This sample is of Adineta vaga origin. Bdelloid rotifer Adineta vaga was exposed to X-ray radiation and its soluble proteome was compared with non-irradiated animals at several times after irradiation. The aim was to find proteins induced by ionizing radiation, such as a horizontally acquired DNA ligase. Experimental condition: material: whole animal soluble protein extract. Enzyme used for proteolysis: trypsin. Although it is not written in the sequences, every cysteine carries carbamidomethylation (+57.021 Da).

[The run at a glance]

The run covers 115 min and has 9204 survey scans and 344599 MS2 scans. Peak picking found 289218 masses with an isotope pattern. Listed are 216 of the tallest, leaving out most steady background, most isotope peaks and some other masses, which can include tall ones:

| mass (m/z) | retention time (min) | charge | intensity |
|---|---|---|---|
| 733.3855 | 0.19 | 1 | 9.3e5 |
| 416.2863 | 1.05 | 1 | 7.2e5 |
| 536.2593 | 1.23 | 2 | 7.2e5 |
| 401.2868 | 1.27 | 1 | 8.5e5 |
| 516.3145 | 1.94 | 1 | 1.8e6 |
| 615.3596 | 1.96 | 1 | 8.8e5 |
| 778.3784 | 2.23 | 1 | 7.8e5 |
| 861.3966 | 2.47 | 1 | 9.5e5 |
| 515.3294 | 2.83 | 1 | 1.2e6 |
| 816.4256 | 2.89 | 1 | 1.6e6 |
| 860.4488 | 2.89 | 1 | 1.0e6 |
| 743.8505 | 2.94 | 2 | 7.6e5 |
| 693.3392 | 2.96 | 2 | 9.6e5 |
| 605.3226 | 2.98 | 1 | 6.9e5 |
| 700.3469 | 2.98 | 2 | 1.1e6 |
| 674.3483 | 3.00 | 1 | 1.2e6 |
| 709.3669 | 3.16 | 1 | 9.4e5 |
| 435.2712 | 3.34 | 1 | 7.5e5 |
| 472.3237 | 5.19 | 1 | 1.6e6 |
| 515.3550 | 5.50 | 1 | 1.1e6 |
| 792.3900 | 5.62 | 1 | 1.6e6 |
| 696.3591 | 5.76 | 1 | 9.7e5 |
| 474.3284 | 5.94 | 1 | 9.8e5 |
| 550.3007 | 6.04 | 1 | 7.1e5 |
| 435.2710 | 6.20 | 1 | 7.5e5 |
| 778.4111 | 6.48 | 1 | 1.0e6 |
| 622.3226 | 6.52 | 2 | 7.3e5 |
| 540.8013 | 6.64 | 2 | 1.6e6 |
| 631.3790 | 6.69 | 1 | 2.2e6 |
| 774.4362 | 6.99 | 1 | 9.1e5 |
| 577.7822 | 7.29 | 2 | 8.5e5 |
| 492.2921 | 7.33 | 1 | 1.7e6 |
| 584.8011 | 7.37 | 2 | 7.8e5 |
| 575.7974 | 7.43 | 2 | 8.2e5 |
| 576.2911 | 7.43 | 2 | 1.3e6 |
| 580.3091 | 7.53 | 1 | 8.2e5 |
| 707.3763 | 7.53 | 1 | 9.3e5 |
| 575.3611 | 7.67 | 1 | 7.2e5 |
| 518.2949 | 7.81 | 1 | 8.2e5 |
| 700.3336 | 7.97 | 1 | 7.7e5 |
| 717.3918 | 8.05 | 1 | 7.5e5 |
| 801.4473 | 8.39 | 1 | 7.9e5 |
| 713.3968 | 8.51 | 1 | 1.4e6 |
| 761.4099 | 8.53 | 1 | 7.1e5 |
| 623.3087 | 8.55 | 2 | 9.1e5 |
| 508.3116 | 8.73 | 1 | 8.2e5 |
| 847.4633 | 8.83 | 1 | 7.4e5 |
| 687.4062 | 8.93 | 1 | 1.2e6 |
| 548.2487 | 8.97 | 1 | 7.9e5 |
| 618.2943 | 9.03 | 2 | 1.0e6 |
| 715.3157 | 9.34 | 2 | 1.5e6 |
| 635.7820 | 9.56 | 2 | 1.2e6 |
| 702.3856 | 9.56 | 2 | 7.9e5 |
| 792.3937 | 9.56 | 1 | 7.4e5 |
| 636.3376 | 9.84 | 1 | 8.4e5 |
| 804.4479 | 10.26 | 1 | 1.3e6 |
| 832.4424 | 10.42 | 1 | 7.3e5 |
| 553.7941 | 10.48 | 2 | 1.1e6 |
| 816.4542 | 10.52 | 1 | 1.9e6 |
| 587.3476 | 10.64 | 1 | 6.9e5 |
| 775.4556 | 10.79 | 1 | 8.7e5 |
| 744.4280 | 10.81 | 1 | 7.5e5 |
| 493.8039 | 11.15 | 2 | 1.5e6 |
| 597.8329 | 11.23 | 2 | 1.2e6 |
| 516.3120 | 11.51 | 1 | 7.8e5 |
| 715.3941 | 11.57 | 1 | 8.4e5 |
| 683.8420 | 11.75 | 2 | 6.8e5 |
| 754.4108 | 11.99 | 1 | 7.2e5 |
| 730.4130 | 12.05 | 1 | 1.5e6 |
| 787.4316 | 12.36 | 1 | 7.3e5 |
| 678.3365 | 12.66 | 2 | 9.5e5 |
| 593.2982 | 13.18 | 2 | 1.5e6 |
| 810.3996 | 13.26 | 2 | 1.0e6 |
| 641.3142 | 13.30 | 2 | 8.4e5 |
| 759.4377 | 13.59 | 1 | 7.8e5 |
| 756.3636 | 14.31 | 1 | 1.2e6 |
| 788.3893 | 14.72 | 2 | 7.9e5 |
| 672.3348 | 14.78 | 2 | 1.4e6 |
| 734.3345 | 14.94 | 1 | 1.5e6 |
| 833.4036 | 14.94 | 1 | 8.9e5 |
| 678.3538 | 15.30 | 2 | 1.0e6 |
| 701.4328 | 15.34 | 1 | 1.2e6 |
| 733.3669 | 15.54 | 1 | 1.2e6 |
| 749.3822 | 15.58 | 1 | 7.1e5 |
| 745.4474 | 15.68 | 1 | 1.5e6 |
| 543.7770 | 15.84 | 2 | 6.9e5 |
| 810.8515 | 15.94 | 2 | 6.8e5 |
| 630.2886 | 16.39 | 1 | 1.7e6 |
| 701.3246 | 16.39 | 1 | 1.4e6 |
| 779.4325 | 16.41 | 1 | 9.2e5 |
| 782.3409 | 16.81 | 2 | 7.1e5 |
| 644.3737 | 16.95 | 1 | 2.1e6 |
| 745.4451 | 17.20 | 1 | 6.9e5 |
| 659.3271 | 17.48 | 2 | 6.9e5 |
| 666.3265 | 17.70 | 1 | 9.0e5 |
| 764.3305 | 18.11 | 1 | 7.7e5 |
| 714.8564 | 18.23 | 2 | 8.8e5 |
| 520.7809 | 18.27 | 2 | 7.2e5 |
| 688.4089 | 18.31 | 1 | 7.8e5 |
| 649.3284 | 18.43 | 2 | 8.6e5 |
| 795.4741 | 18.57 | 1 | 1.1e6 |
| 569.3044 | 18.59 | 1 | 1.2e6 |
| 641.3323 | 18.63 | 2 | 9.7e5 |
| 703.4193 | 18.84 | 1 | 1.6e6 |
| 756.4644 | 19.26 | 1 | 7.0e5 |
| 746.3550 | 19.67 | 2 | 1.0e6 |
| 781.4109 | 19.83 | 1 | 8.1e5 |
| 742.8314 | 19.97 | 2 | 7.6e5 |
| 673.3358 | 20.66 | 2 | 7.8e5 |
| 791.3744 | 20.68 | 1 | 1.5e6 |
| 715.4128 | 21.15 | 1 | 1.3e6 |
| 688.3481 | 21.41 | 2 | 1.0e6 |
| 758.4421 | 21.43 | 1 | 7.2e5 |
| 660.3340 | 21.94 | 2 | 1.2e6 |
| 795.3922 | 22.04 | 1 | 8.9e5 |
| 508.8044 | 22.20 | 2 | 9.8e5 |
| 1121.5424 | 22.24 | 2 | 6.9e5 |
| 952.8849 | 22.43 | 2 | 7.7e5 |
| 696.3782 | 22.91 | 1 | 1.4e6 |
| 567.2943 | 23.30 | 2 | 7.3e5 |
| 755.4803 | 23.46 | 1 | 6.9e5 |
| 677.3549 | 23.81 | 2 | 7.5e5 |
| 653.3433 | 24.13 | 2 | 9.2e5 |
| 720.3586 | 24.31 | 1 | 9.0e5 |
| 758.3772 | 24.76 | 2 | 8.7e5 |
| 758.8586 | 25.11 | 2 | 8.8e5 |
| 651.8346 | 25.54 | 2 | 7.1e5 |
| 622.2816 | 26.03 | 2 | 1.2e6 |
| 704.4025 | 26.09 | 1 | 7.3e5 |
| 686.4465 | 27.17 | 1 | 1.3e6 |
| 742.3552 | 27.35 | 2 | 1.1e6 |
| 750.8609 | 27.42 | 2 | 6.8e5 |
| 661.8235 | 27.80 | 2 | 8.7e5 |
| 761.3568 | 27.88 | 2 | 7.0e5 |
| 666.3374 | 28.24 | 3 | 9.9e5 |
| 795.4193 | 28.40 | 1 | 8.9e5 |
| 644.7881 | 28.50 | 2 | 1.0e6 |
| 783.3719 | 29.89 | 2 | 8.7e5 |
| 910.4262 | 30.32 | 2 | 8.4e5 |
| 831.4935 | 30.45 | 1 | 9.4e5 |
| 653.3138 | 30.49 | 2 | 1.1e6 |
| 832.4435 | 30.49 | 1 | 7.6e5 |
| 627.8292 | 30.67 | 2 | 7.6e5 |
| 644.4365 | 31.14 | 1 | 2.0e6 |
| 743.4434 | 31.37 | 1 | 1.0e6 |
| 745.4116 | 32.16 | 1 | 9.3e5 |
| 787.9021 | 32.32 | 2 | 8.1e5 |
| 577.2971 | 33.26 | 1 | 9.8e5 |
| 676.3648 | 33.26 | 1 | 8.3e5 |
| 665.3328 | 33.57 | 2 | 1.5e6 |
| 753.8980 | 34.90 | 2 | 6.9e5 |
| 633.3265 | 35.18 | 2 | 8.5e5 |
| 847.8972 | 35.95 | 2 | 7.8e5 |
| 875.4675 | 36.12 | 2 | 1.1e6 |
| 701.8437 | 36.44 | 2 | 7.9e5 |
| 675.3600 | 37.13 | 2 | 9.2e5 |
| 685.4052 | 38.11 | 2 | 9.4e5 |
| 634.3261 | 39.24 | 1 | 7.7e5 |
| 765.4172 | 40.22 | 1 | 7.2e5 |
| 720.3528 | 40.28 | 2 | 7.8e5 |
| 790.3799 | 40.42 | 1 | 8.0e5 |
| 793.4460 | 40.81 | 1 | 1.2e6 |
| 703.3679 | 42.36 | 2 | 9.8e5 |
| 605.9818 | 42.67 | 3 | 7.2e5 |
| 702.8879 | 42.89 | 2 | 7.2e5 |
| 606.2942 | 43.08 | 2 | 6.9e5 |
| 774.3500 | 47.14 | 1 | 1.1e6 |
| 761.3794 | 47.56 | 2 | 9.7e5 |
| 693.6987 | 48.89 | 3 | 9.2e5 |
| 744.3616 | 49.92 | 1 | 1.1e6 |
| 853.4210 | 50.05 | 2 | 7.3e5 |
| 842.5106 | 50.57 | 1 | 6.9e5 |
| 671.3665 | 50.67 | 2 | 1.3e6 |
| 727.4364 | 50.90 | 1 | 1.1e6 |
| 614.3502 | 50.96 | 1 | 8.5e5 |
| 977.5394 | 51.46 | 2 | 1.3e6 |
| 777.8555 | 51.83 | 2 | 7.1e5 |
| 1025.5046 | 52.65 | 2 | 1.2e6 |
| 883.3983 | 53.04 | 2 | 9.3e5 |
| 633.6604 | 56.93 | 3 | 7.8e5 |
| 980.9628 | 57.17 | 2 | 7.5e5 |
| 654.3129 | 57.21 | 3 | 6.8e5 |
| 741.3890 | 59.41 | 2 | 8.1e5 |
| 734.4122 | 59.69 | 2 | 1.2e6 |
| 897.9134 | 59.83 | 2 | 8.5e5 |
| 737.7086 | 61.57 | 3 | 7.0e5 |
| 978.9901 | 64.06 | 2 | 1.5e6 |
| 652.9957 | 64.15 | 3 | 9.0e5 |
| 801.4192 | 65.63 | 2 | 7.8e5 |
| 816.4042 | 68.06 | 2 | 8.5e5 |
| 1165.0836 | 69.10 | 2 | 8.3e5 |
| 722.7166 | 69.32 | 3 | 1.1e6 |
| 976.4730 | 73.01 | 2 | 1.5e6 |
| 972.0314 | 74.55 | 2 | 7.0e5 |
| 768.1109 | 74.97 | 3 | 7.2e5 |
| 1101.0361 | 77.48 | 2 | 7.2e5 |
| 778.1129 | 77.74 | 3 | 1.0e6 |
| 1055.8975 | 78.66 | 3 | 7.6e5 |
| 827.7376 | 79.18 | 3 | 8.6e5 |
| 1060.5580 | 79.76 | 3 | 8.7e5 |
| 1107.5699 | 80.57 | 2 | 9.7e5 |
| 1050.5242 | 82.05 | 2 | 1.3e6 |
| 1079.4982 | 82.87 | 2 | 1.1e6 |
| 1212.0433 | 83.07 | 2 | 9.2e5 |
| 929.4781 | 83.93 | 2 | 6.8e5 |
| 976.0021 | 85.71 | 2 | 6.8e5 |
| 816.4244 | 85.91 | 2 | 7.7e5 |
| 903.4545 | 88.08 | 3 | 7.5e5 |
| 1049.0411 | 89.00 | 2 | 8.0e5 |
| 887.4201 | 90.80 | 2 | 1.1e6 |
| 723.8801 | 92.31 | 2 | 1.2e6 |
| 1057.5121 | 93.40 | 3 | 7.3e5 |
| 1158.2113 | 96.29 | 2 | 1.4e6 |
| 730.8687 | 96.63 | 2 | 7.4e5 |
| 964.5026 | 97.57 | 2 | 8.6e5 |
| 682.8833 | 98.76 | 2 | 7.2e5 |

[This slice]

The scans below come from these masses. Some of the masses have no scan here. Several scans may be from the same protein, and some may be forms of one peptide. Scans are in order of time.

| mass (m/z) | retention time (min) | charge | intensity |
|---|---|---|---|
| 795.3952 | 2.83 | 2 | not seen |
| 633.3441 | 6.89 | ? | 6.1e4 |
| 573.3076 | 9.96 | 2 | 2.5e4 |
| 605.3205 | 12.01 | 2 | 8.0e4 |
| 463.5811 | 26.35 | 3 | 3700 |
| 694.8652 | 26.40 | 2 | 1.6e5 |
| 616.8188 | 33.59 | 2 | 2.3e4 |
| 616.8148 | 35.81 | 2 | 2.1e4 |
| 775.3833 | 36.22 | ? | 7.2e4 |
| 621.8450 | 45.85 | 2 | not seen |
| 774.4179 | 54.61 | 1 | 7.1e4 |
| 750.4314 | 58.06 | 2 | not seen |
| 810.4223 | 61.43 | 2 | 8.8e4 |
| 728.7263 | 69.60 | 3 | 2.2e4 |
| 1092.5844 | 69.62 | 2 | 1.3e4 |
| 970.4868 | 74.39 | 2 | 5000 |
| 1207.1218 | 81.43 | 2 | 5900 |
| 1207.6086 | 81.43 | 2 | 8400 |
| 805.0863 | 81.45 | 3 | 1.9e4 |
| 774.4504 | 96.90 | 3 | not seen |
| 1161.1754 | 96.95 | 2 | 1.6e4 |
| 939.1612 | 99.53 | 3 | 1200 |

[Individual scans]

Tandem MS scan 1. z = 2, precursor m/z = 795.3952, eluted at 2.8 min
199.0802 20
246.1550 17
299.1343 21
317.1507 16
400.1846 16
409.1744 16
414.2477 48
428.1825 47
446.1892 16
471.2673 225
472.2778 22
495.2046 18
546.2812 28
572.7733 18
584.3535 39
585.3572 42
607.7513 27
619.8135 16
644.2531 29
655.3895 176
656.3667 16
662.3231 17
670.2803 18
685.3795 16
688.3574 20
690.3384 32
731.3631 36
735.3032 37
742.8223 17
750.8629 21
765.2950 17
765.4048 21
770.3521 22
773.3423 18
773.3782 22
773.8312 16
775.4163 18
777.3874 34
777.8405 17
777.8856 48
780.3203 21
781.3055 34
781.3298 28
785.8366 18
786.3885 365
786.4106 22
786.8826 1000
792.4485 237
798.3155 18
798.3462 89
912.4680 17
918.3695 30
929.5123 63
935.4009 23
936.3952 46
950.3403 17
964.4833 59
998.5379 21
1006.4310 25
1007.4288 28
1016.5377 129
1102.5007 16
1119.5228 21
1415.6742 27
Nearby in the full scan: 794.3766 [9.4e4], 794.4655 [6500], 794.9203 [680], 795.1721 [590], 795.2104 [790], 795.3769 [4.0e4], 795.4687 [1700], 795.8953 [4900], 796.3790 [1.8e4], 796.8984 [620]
Top hit: QSTEQSHHAIGPAAR (prob. 0.99)
Peak identities: {"p-NH3++": 786.88, "p-H2O++": 786.39, "y8": 792.45, "y5": 471.27, "y7": 655.39, "y10": 1016.54, "b7": 798.35, "y9": 929.51, "y4": 414.25, "b4-H2O": 428.18, "y6": 584.35, "y14++": 731.36, "b7-NH3": 781.31, "b8-NH3": 918.37, "b6-NH3": 644.25, "b9 iso1": 1007.43, "b14": 1415.67, "b9": 1006.43, "b8": 935.40, "b10": 1119.52, "b3-H2O": 299.13, "y10-H2O": 998.54, "b7-H2O": 780.32, "b9-NH3++": 495.20, "y8-NH3": 775.42, "y2": 246.16, "y9-NH3": 912.47, "b4": 446.19, "b10-NH3": 1102.50, "b3": 317.15}

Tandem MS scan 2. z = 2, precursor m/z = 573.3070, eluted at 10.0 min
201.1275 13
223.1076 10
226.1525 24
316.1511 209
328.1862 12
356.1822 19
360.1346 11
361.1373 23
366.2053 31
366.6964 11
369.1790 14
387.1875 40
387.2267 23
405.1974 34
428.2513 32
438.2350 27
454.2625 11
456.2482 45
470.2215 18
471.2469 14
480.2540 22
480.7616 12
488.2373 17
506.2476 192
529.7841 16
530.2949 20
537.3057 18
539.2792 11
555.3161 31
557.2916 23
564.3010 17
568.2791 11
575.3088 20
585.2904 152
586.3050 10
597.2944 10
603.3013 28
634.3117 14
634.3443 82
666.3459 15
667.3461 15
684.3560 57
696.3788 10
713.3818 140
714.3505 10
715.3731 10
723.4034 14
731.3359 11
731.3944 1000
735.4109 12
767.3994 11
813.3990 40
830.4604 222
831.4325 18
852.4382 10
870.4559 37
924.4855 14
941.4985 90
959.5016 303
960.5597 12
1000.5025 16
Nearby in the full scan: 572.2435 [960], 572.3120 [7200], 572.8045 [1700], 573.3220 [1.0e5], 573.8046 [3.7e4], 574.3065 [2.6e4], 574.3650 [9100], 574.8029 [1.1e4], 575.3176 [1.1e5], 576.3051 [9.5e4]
Top hit: SVEVPKTEEK (prob. 0.99)
Peak identities: {"y6": 731.39, "y8": 959.50, "y7": 830.46, "b3": 316.15, "y4": 506.25, "internal PKTEE": 585.29, "y6-H2O": 713.38, "y8-H2O": 941.50, "y5": 634.34, "internal PKTE": 456.25, "y3-H2O": 387.19, "b8": 870.46, "y3": 405.20, "y6++": 366.21, "internal PK": 226.15, "y8++": 480.25, "y4-H2O": 488.24, "p-H2O++": 564.30, "y9++": 529.78, "y8-H2O++": 471.25, "b7-H2O": 723.40, "internal VEV": 328.19, "internal EVPK": 454.26, "b8-H2O": 852.44}

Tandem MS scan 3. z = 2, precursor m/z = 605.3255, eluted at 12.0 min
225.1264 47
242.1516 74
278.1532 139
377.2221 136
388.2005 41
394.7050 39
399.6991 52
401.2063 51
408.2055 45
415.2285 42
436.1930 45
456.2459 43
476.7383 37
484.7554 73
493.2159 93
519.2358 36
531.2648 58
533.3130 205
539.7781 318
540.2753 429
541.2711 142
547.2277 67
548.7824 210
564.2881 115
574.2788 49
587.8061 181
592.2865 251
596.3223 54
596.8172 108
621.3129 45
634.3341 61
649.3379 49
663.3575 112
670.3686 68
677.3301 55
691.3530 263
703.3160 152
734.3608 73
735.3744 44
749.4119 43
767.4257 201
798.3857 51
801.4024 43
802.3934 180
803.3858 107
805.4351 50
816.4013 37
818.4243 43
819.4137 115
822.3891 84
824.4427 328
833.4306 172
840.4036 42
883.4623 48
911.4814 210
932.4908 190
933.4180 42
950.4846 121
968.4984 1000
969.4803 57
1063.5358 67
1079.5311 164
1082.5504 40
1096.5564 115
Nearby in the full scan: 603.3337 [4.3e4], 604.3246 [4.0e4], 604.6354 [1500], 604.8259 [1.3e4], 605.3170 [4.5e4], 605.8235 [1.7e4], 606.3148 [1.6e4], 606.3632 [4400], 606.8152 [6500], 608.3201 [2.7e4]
Top hit: VQGTGPHGVVMK (prob. 0.99)
Peak identities: {"b6": 540.28, "y8": 824.44, "y5": 533.31, "y7": 767.43, "b10": 932.49, "b9": 833.43, "y2": 278.15, "y3": 377.22, "p-NH3++": 596.82, "b8": 734.36, "y6": 670.37, "b11": 1063.54, "b7": 677.33, "p-H2O++": 596.32, "a9": 805.44, "a7": 649.34, "b9-H2O++": 408.21, "b9-NH3": 816.40}

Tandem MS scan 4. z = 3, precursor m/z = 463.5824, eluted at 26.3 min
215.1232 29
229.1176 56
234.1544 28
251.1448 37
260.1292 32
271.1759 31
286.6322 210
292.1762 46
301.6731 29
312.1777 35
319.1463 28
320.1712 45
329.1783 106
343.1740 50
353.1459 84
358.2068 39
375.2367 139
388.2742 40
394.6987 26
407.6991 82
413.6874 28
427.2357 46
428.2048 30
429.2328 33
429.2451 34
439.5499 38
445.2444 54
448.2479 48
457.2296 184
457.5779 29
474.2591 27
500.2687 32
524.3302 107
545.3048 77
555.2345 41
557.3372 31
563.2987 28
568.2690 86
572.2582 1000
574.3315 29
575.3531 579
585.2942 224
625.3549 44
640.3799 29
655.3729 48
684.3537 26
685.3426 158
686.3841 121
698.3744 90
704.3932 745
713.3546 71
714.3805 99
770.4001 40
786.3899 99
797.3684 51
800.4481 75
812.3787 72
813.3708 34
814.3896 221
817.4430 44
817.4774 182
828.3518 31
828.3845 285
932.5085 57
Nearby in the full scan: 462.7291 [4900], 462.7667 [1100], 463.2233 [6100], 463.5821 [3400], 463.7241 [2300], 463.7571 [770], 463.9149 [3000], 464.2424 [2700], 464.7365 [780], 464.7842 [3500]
Top hit: RYHDIEISSIR (prob. 0.99)
Peak identities: {"b4": 572.26, "y6": 704.39, "y5": 575.35, "b6": 814.39, "b4++": 286.63, "b3": 457.23, "y7": 817.48, "b5": 685.34, "y3": 375.24, "y6-H2O": 686.38, "a6": 786.39, "b6++": 407.70, "y7-NH3": 800.45, "y8": 932.51, "b3++": 229.12, "y4-NH3": 445.24, "b6-NH3": 797.37, "b5++": 343.17, "a2": 292.18, "b2": 320.17, "b4-NH3": 555.23, "y3-NH3": 358.21, "a3": 429.23, "y2-NH3": 271.18, "y5-H2O": 557.34, "p-H2O+++": 457.58}

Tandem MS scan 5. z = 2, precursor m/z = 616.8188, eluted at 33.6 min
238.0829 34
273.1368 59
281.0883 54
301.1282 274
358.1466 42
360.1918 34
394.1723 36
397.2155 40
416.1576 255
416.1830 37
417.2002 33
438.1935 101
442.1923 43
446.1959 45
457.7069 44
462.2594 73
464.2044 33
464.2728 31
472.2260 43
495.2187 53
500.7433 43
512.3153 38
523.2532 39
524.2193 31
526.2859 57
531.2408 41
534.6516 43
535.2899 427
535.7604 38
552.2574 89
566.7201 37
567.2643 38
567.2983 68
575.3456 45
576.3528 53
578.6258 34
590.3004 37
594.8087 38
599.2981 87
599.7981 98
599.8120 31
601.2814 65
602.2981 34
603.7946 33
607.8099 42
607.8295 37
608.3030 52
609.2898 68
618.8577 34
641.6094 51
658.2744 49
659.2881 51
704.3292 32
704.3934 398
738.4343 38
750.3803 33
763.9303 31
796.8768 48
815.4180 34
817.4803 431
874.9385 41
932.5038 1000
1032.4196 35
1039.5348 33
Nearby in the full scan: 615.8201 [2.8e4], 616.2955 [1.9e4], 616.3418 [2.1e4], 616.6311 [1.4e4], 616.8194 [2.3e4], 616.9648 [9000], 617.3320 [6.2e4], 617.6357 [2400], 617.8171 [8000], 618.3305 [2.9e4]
Against scan 4, this peptide measures about 156.10 Da lighter. The peaks in common include that scan's y5, y6, y7 and y8. Shifted by that mass: scan 4's b3 to 301.13 (b2 here), b4 to 416.16 (b3 here), b6 to 658.27 (b5 here).
Top hit: YHDIEISSIR (prob. 0.99)
Peak identities: {"y8": 932.50, "y7": 817.48, "y9++": 535.29, "y6": 704.39, "b2": 301.13, "b3": 416.16, "y4": 462.26, "a2": 273.14, "y9-H2O++": 526.29, "internal HDIE": 495.22, "p-NH3++": 608.30, "b5": 658.27, "y5": 575.35, "p-H2O++": 607.81, "internal EISS": 417.20}

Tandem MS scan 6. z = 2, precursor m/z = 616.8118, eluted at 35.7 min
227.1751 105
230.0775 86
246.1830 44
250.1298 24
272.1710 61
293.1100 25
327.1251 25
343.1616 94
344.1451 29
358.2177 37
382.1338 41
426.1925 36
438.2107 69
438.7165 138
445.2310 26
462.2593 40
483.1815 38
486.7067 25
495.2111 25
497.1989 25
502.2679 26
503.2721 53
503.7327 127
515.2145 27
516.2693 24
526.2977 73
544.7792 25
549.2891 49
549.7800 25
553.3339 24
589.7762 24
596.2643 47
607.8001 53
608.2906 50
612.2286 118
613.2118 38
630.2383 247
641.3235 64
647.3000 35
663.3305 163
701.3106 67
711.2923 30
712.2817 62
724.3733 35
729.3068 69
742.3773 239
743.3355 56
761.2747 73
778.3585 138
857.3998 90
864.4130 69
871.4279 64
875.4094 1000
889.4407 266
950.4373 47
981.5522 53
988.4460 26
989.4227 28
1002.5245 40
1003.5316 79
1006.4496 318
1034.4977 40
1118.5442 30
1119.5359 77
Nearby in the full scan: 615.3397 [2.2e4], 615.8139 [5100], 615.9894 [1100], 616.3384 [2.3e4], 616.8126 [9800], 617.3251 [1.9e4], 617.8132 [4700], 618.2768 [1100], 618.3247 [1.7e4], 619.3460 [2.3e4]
Top hit: ILMPDNSTDVK (prob. 0.99)
Peak identities: {"y8": 875.41, "y9": 1006.45, "internal PDNSTD": 630.24, "y6": 663.33, "y7": 778.36, "y9++": 503.73, "b2": 227.18, "y8-H2O": 857.40, "internal DN": 230.08, "y10": 1119.54, "y8++": 438.21, "p-H2O++": 607.80, "p-NH3++": 608.29, "y5": 549.29, "y2": 246.18, "y4": 462.26, "b3": 358.22, "y9-NH3": 989.42, "y9-H2O": 988.45, "y4-NH3": 445.23, "y9-NH3++": 495.21}

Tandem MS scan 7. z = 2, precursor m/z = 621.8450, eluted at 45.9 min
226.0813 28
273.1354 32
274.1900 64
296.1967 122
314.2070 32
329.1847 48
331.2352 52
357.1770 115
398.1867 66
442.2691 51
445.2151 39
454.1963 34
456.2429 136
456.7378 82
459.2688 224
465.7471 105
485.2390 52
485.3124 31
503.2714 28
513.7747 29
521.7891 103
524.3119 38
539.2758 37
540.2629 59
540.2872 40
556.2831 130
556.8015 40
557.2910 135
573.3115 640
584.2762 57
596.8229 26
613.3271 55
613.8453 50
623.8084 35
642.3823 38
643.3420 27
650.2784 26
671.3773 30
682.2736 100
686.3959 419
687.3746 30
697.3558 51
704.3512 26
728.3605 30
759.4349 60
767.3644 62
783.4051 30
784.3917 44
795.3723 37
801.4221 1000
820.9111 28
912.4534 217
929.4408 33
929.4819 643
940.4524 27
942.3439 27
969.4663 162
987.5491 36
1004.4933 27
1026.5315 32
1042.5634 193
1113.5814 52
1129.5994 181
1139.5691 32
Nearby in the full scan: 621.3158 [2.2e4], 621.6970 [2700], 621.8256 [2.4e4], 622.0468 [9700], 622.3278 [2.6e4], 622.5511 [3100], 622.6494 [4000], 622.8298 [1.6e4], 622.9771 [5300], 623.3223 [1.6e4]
Top hit: LSIQDINGQVR (prob. 0.99)
Peak identities: {"y7": 801.42, "y8": 929.48, "y5": 573.31, "y6": 686.40, "y4": 459.27, "y8-NH3": 912.45, "y9": 1042.56, "y10": 1129.60, "y8-H2O++": 456.24, "b5": 557.29, "y5-NH3": 556.28, "b3-H2O": 296.20, "internal IQD": 357.18, "y9++": 521.79, "y8-NH3++": 456.74, "y2": 274.19, "b5-NH3": 540.26, "p-NH3++": 613.33, "b4": 442.27, "internal SIQ": 329.18, "y7-NH3": 784.39, "b5-H2O": 539.28, "b3": 314.21, "y7-H2O": 783.41}

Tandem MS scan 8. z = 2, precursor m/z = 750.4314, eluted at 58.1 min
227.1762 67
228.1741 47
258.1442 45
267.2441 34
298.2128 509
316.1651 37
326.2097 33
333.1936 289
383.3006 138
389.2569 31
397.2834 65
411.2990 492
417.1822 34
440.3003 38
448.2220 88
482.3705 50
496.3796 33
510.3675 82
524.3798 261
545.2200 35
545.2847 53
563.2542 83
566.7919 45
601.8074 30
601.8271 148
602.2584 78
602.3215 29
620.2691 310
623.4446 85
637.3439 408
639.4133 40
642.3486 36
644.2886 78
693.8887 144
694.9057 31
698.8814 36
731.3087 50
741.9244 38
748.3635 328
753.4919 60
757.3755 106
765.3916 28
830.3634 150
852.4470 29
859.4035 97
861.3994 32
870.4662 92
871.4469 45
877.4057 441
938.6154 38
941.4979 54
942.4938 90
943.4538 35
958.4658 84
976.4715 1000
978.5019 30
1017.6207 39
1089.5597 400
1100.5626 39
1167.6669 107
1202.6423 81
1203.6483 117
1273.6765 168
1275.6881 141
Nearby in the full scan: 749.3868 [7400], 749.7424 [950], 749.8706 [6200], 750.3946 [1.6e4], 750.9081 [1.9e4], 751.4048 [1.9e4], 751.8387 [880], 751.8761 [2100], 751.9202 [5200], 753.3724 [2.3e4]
Top hit: LIALIVEKGDDWK (prob. 0.40); LIALLVEKGDDWK (prob. 0.40); LIAILVEKGDDWK (prob. 0.20)
Peak identities (best match): {"y8": 976.47, "b3": 298.21, "b4": 411.30, "y7": 877.41, "y11++": 637.34, "y9": 1089.56, "y6": 748.36, "y5": 620.27, "y2": 333.19, "b5": 524.38, "y11": 1273.68, "y10++": 601.83, "y12++": 693.89, "a4": 383.30, "y10 iso1": 1203.65, "b11": 1167.67, "y7-H2O": 859.40, "y3": 448.22, "b6": 623.44, "y8-H2O": 958.47, "y4": 563.25, "y10": 1202.64, "y5-H2O": 602.26, "b2": 227.18, "internal ALIV": 397.28, "y9++": 545.28, "internal EK": 258.14, "p-NH3++": 741.92, "y2-NH3": 316.17}

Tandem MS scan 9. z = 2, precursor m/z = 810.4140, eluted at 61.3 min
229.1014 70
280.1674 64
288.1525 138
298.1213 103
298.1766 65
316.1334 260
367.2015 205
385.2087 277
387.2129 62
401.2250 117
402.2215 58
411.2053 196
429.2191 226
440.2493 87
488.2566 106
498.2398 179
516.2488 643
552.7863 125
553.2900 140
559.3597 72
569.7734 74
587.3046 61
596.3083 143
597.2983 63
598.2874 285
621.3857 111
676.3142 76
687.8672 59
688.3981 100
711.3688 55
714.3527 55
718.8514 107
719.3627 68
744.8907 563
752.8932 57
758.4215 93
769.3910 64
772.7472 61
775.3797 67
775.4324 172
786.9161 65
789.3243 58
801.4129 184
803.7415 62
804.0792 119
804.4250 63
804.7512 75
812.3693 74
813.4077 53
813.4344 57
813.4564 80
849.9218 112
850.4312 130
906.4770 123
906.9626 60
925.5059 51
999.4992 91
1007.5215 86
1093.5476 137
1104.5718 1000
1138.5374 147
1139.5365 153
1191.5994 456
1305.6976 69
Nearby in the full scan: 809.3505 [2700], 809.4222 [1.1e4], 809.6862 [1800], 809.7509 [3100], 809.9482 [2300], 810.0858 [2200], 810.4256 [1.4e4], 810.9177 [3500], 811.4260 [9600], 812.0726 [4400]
Top hit: MPSLSPTMSEGTIVR(+14.02) (prob. 0.55); MPSLSPTMSE(+14.02)GTIVR (prob. 0.30)
Peak identities (best match): {"y10": 1104.57, "b5": 516.25, "y14++": 744.89, "y11": 1191.60, "internal PSLS": 385.21, "b3": 316.13, "b4": 429.22, "b4-H2O": 411.21, "p-H2O++": 801.41, "b5-H2O": 498.24, "y7": 775.43, "y11++": 596.31, "y10++ iso1": 553.29, "y10++": 552.79, "y8": 906.48, "a4": 401.23, "a5": 488.26, "b3-H2O": 298.12, "y6": 688.40, "y9": 1007.52, "y5": 559.36, "b2": 229.10, "internal PSL": 298.18, "internal PSL-H2O": 280.17, "y11-H2O++": 587.30, "b7": 714.35}

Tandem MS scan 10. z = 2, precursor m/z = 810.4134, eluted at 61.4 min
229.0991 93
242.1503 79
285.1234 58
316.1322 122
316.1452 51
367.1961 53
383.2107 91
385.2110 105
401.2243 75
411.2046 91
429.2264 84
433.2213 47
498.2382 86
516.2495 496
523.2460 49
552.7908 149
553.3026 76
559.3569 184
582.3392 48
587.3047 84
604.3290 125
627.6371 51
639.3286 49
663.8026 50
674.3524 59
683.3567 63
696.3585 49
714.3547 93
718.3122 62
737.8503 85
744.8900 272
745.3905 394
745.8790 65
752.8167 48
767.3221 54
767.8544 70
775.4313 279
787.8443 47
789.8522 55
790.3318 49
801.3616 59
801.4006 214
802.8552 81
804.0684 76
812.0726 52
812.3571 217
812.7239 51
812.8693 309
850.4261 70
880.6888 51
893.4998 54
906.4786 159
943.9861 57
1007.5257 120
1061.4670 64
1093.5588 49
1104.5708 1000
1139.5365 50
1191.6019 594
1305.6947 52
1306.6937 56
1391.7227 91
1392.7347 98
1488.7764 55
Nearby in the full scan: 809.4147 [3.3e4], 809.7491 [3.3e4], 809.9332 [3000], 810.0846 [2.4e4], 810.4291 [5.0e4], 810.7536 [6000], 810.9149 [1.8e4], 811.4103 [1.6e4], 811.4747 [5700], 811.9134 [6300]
Top hit: MPSLSPTMSEGTIVR(+14.02) (prob. 0.80)
Peak identities: {"y10": 1104.57, "y11": 1191.60, "b5": 516.25, "y14++ iso1": 745.39, "y7": 775.43, "y14++": 744.89, "p-H2O++": 801.40, "y5": 559.36, "y8": 906.48, "y10++": 552.79, "b3": 316.13, "y9": 1007.53, "internal PSLS": 385.21, "y13 iso1": 1392.73, "b7": 714.35, "b2": 229.10, "y13": 1391.72, "b4-H2O": 411.20, "b5-H2O": 498.24, "y11-H2O++": 587.30, "b10": 1061.47, "y14": 1488.78, "y13++": 696.36}

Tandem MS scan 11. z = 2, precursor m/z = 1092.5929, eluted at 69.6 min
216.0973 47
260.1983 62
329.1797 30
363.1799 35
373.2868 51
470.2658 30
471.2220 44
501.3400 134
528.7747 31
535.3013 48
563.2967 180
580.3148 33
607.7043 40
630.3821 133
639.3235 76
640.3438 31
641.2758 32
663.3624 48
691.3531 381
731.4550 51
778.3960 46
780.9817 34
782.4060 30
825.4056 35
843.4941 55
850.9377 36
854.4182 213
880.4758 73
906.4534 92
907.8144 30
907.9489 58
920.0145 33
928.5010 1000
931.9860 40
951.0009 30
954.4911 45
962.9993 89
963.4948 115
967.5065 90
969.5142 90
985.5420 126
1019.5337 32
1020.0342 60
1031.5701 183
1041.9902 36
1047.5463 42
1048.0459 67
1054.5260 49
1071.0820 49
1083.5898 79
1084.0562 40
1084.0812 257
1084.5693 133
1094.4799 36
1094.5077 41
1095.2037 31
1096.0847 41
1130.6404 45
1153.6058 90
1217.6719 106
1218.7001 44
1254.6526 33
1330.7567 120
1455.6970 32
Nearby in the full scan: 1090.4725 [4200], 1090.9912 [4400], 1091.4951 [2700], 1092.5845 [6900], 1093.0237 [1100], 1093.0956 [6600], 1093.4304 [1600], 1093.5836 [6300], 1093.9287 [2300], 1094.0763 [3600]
Top hit: TNIPHQYISITSNVDQILK (prob. 0.99)
Peak identities: {"y16++": 928.50, "b6": 691.35, "p-NH3++": 1084.08, "b7": 854.42, "b5": 563.30, "y4": 501.34, "y12": 1330.76, "b17++ iso1": 963.49, "y11": 1217.67, "b16++": 906.45, "b8": 967.51, "b17++": 963.00, "p-H2O++": 1083.59, "internal PHQYI": 639.32, "y2": 260.20, "b18++ iso1": 1020.03, "y3": 373.29, "b9": 1054.53, "a5": 535.30, "a6": 663.36, "b2": 216.10, "b17-NH3++": 954.49, "y10": 1130.64, "internal PHQ": 363.18, "b18++": 1019.53, "b3": 329.18}

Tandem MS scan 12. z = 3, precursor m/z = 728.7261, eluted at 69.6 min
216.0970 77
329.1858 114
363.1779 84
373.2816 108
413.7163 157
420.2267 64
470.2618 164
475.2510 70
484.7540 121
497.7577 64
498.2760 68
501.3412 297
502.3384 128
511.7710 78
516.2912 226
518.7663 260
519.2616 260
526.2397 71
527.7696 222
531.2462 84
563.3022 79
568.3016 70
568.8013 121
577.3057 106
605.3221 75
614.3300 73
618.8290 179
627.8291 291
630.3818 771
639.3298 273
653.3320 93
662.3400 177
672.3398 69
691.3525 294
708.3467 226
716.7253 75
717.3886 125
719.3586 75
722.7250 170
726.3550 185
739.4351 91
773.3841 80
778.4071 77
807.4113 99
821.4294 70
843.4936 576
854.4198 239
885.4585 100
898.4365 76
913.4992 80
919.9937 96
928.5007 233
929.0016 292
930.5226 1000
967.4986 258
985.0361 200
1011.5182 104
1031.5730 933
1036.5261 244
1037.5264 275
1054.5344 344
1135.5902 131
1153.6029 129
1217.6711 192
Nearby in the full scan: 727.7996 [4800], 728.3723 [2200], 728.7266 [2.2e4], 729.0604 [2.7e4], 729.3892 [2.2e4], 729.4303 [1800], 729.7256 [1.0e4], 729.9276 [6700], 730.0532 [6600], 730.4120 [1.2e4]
The same neutral mass as scan 11, in a different charge state and at about the same time. The peaks in common include that scan's b6, b7, b8, b9, y3, y4, y11 and y16++.
Top hit: TNIPHQYISITSNVDQILK (prob. 0.85); TNIPHQYISISTNVDQILK (prob. 0.15)
Peak identities (best match): {"b9": 1054.53, "y4": 501.34, "b6": 691.35, "y16++ iso1": 929.00, "b9-H2O iso1": 1037.53, "internal PHQYI": 639.33, "b9-H2O++": 518.77, "b9-NH3++": 519.26, "b8": 967.50, "b9-H2O": 1036.53, "b7": 854.42, "y16++": 928.50, "b9++": 527.77, "y17++": 985.04, "y11": 1217.67, "internal PHQYIS": 726.36, "p-H2O+++": 722.73, "internal DQIL": 470.26, "b3": 329.19, "y3": 373.28, "y16-NH3++": 919.99, "internal PHQ": 363.18, "b5": 563.30, "b2": 216.10, "internal PHQY": 526.24, "b8-H2O++": 475.25}

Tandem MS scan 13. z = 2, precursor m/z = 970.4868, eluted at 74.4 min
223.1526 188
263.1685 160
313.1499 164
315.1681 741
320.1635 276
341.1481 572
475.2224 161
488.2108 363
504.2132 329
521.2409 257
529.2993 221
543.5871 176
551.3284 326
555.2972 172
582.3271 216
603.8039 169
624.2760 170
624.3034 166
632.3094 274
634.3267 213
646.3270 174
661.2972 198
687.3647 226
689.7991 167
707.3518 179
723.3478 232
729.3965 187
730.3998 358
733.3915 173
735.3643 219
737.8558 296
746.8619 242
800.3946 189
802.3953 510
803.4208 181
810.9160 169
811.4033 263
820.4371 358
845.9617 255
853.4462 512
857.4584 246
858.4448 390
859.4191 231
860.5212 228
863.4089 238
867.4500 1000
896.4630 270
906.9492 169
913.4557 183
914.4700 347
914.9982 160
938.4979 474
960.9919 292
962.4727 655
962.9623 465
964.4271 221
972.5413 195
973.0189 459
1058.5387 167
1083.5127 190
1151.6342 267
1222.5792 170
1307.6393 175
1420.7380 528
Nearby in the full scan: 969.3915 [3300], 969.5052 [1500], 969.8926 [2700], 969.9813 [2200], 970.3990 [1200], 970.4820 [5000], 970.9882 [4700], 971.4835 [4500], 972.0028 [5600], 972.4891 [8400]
Top hit: LKPNEFQGGSFTISNLGM (prob. 0.99)
Peak identities: {"b16++": 867.45, "internal ISN": 315.17, "internal PNE": 341.15, "b15-NH3++": 802.40, "b16-H2O++": 858.44, "b8": 914.47, "y5-NH3": 504.21, "y3": 320.16, "b8-H2O": 896.46, "y5": 521.24, "b7": 857.46, "y7": 735.36, "b5": 582.33, "y6": 634.33, "y11": 1083.51, "b6": 729.40, "b15++": 810.92, "b10": 1058.54}

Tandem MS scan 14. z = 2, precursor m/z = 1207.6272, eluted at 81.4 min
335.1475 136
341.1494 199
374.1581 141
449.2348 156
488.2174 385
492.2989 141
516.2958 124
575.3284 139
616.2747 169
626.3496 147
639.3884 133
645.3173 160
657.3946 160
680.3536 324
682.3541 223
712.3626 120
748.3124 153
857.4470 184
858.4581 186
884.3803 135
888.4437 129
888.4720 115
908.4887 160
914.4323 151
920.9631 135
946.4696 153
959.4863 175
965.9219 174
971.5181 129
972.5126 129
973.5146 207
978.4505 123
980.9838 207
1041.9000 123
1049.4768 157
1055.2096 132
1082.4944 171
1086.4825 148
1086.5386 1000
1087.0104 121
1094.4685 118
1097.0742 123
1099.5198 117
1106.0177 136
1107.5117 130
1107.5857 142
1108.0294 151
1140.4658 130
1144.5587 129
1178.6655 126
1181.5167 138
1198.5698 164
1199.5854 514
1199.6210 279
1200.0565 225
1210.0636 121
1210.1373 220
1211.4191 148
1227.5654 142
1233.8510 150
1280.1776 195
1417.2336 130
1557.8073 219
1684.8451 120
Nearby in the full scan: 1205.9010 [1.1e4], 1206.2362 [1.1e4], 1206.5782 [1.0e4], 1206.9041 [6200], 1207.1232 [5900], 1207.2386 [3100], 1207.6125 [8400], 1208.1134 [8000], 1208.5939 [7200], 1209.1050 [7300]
Top hit: LKPNEFQGGSFTISNLGMFGIR at M+1 (prob. 0.75)
Peak identities: {"y20++": 1086.54, "y6": 680.35, "y18++": 980.98, "b16-H2O++": 858.46, "b7": 857.45, "internal PNEFQ": 616.27, "b12-NH3++": 645.32, "y10": 1107.59, "y4": 492.30, "b6-NH3": 712.36, "y16": 1684.85}

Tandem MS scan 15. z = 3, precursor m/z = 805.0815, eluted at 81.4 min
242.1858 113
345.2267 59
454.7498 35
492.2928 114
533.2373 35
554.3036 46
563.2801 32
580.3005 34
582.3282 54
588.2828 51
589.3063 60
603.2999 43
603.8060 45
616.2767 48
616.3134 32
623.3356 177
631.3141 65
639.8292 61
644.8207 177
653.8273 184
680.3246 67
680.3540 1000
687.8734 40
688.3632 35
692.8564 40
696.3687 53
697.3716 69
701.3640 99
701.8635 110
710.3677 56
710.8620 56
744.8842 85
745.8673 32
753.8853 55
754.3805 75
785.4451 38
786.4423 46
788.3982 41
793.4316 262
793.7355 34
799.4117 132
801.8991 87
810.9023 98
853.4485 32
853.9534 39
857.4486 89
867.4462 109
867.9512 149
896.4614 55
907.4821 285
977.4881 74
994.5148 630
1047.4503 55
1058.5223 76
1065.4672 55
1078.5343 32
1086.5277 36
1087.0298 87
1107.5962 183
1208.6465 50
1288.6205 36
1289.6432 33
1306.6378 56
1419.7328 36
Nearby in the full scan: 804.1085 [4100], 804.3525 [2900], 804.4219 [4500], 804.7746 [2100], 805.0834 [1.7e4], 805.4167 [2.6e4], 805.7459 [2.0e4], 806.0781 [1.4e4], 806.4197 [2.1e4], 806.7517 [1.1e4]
Relative to scan 13, this peptide measures about 473.26 Da heavier. Recurring here: that scan's b5, b7, b10, b15++ and b16++. Shifted by that mass: that scan's y3 to 793.43 (y7 here), y5 to 994.51 (y9 here), y6 to 1107.60 (y10 here), y7 to 1208.65 (y11 here).
Top hit: LKPNEFQGGSFTISNLGMFGIR (prob. 0.99)
Peak identities: {"y6": 680.35, "y9": 994.51, "y8": 907.48, "y7": 793.43, "b12++": 653.83, "y10": 1107.60, "y5": 623.34, "b12-H2O++": 644.82, "b16++ iso1": 867.95, "p-NH3+++": 799.41, "y4": 492.29, "b2": 242.19, "b13-NH3++": 701.86, "b16++": 867.45, "b13-H2O++": 701.36, "b15++": 810.90, "b7": 857.45, "b15-H2O++": 801.90, "y20++ iso1": 1087.03, "b14-H2O++": 744.88, "b10": 1058.52, "b14++ iso1": 754.38, "y9-NH3": 977.49, "y3": 345.23, "b13++": 710.37, "b12": 1306.64, "b14++": 753.89, "b8-H2O": 896.46, "b5": 582.33, "y11": 1208.65, "internal PNEFQ": 616.28, "y10++": 554.30, "b11++ iso1": 603.81, "b11++": 603.30, "b12-H2O": 1288.62, "b13": 1419.73, "y20++": 1086.53}

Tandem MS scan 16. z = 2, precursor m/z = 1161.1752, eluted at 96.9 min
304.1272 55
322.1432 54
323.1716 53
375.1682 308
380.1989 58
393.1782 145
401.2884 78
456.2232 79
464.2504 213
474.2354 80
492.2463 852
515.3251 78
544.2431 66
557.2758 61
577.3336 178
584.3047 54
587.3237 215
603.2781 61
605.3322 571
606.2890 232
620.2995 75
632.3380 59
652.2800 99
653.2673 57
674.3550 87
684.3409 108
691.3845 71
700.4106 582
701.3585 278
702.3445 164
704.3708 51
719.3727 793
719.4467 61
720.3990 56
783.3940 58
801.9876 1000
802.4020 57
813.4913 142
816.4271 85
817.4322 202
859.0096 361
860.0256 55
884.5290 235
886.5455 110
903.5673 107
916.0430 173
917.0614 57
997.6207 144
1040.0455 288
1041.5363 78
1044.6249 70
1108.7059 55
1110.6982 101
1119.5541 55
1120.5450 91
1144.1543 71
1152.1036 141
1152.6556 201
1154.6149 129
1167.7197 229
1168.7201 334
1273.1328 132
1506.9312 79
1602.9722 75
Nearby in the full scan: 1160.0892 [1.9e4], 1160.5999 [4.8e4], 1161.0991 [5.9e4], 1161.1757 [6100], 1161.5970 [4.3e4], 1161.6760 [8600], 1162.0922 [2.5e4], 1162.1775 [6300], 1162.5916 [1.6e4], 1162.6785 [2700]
Top hit: SFSAVINPPQIGILAIGQNLLR (prob. 0.99)
Peak identities: {"y15++": 801.99, "b5": 492.25, "b7": 719.37, "y6": 700.41, "b6": 605.33, "y16++": 859.01, "b4-H2O": 375.17, "b7-H2O": 701.36, "y8": 884.53, "y11": 1167.72, "b6-H2O": 587.32, "a5": 464.25, "p-NH3++": 1152.66, "a6": 577.33, "b7-NH3": 702.34, "b4": 393.18, "y9": 997.62, "y7": 813.49, "b11": 1154.61, "y10": 1110.70, "b8": 816.43, "b5-H2O": 474.24, "y4": 515.33, "b10": 1041.54, "y3": 401.29, "y15": 1602.97, "b3-H2O": 304.13, "b3": 322.14, "internal PPQ": 323.17}

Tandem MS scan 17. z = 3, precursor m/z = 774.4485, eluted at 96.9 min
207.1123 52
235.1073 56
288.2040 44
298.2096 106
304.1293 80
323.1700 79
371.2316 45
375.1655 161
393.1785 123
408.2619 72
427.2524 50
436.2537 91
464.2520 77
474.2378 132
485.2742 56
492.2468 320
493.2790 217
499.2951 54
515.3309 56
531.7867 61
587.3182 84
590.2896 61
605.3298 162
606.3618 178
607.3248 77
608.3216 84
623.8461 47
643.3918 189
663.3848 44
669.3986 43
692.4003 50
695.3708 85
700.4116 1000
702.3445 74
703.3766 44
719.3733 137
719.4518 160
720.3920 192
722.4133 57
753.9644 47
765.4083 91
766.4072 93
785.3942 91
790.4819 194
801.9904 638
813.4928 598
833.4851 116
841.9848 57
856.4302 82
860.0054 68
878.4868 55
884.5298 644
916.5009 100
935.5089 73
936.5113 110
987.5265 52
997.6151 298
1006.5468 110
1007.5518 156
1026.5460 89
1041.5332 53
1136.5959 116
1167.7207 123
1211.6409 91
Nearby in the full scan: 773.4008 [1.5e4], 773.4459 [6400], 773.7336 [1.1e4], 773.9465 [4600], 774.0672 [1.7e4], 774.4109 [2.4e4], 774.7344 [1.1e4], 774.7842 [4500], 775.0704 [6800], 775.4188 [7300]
The same neutral mass as scan 16, in a different charge state and at about the same time. Recurring here: that scan's b10, y4, y6, y7, y8, y9, y11 and y15++.
Top hit: SFSAVINPPQIGILAIGQNLLR (prob. 0.99)
Peak identities: {"y6": 700.41, "y8": 884.53, "y15++": 801.99, "y7": 813.49, "b5": 492.25, "y9": 997.62, "internal PPQIG": 493.28, "y5": 643.39, "internal PPQIGI": 606.36, "b6": 605.33, "b4-H2O": 375.17, "b7": 719.37, "b5-H2O": 474.24, "b4": 393.18, "y11": 1167.72, "b12": 1211.64, "internal PPQI": 436.25, "b6-H2O": 587.32, "b3-H2O": 304.13, "internal PPQ": 323.17, "a5": 464.25, "b7-NH3": 702.34, "b2": 235.11, "y4": 515.33, "b10": 1041.53, "a2": 207.11, "internal SAVI": 371.23, "y2": 288.20}

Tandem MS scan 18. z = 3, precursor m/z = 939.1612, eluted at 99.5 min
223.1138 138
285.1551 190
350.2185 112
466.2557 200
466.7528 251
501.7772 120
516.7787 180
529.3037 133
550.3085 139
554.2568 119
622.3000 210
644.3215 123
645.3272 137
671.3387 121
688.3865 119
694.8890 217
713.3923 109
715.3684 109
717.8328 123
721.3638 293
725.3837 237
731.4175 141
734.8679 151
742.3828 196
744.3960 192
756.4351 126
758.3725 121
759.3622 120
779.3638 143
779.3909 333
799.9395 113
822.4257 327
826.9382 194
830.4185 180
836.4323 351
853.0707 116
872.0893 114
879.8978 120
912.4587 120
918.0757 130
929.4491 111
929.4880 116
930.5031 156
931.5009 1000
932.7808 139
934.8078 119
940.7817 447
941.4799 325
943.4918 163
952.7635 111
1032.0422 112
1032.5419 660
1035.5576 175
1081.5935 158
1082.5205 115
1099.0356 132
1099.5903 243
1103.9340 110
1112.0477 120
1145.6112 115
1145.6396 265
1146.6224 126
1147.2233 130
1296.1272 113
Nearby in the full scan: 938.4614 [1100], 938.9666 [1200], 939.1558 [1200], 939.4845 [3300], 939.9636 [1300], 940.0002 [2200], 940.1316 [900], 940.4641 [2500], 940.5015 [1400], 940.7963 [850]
Top hit: unknown

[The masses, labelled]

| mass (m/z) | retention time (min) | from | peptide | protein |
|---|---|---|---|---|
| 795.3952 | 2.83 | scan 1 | QSTEQSHHAIGPAAR | Acetyltransferase component of pyruvate dehydrogenase complex (A0A813MTM5) |
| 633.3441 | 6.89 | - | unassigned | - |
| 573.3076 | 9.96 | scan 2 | SVEVPKTEEK | Acetyltransferase component of pyruvate dehydrogenase complex (A0A813MTM5) |
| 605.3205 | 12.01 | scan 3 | VQGTGPHGVVMK | a variant or close relative of Acetyltransferase component of pyruvate dehydrogenase complex (A0A813MTM5) |
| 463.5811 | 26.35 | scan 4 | RYHDIEISSIR | Acetyltransferase component of pyruvate dehydrogenase complex (A0A813MTM5) |
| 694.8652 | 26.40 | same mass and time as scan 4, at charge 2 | RYHDIEISSIR | Acetyltransferase component of pyruvate dehydrogenase complex (A0A813MTM5) |
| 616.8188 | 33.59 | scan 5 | YHDIEISSIR | Acetyltransferase component of pyruvate dehydrogenase complex (A0A813MTM5) |
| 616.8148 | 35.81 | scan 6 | ILMPDNSTDVK | Acetyltransferase component of pyruvate dehydrogenase complex (A0A813MTM5) |
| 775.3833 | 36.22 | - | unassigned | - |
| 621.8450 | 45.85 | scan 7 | LSIQDINGQVR | Acetyltransferase component of pyruvate dehydrogenase complex (A0A813MTM5) |
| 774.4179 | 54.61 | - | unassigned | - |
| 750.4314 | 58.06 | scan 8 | LIALIVEKGDDWK (I or L uncertain) | Acetyltransferase component of pyruvate dehydrogenase complex (A0A813MTM5) |
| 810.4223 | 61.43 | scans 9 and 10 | MPSLSPTMSEGTIVR(+14.02) (uncertain) | Acetyltransferase component of pyruvate dehydrogenase complex (A0A813MTM5), if the peptide is right |
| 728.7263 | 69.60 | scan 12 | TNIPHQYISITSNVDQILK | a variant or close relative of Acetyltransferase component of pyruvate dehydrogenase complex (A0A813MTM5) |
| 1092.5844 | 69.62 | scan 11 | TNIPHQYISITSNVDQILK | a variant or close relative of Acetyltransferase component of pyruvate dehydrogenase complex (A0A813MTM5) |
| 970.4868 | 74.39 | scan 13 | LKPNEFQGGSFTISNLGM | a variant or close relative of Acetyltransferase component of pyruvate dehydrogenase complex (A0A813MTM5) |
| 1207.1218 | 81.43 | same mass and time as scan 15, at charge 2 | LKPNEFQGGSFTISNLGMFGIR | a variant or close relative of Acetyltransferase component of pyruvate dehydrogenase complex (A0A813MTM5) |
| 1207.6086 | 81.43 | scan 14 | LKPNEFQGGSFTISNLGMFGIR at M+1 (uncertain) | a variant or close relative of Acetyltransferase component of pyruvate dehydrogenase complex (A0A813MTM5), if the peptide is right |
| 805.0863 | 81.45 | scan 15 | LKPNEFQGGSFTISNLGMFGIR | a variant or close relative of Acetyltransferase component of pyruvate dehydrogenase complex (A0A813MTM5) |
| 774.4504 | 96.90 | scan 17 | SFSAVINPPQIGILAIGQNLLR | Acetyltransferase component of pyruvate dehydrogenase complex (A0A813MTM5) |
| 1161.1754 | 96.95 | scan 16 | SFSAVINPPQIGILAIGQNLLR | Acetyltransferase component of pyruvate dehydrogenase complex (A0A813MTM5) |
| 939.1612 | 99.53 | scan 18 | unassigned | - |

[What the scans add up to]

- Scans 1, 2, 3, 4, 5, 6, 7, 8, 9, 11, 12, 13, 15, 16 and 17: 13 peptides of Acetyltransferase component of pyruvate dehydrogenase complex (EDS130_LOCUS886, A0A813MTM5, Adineta ricciae) or of its close relatives. Scans 10 and 14 may belong here too.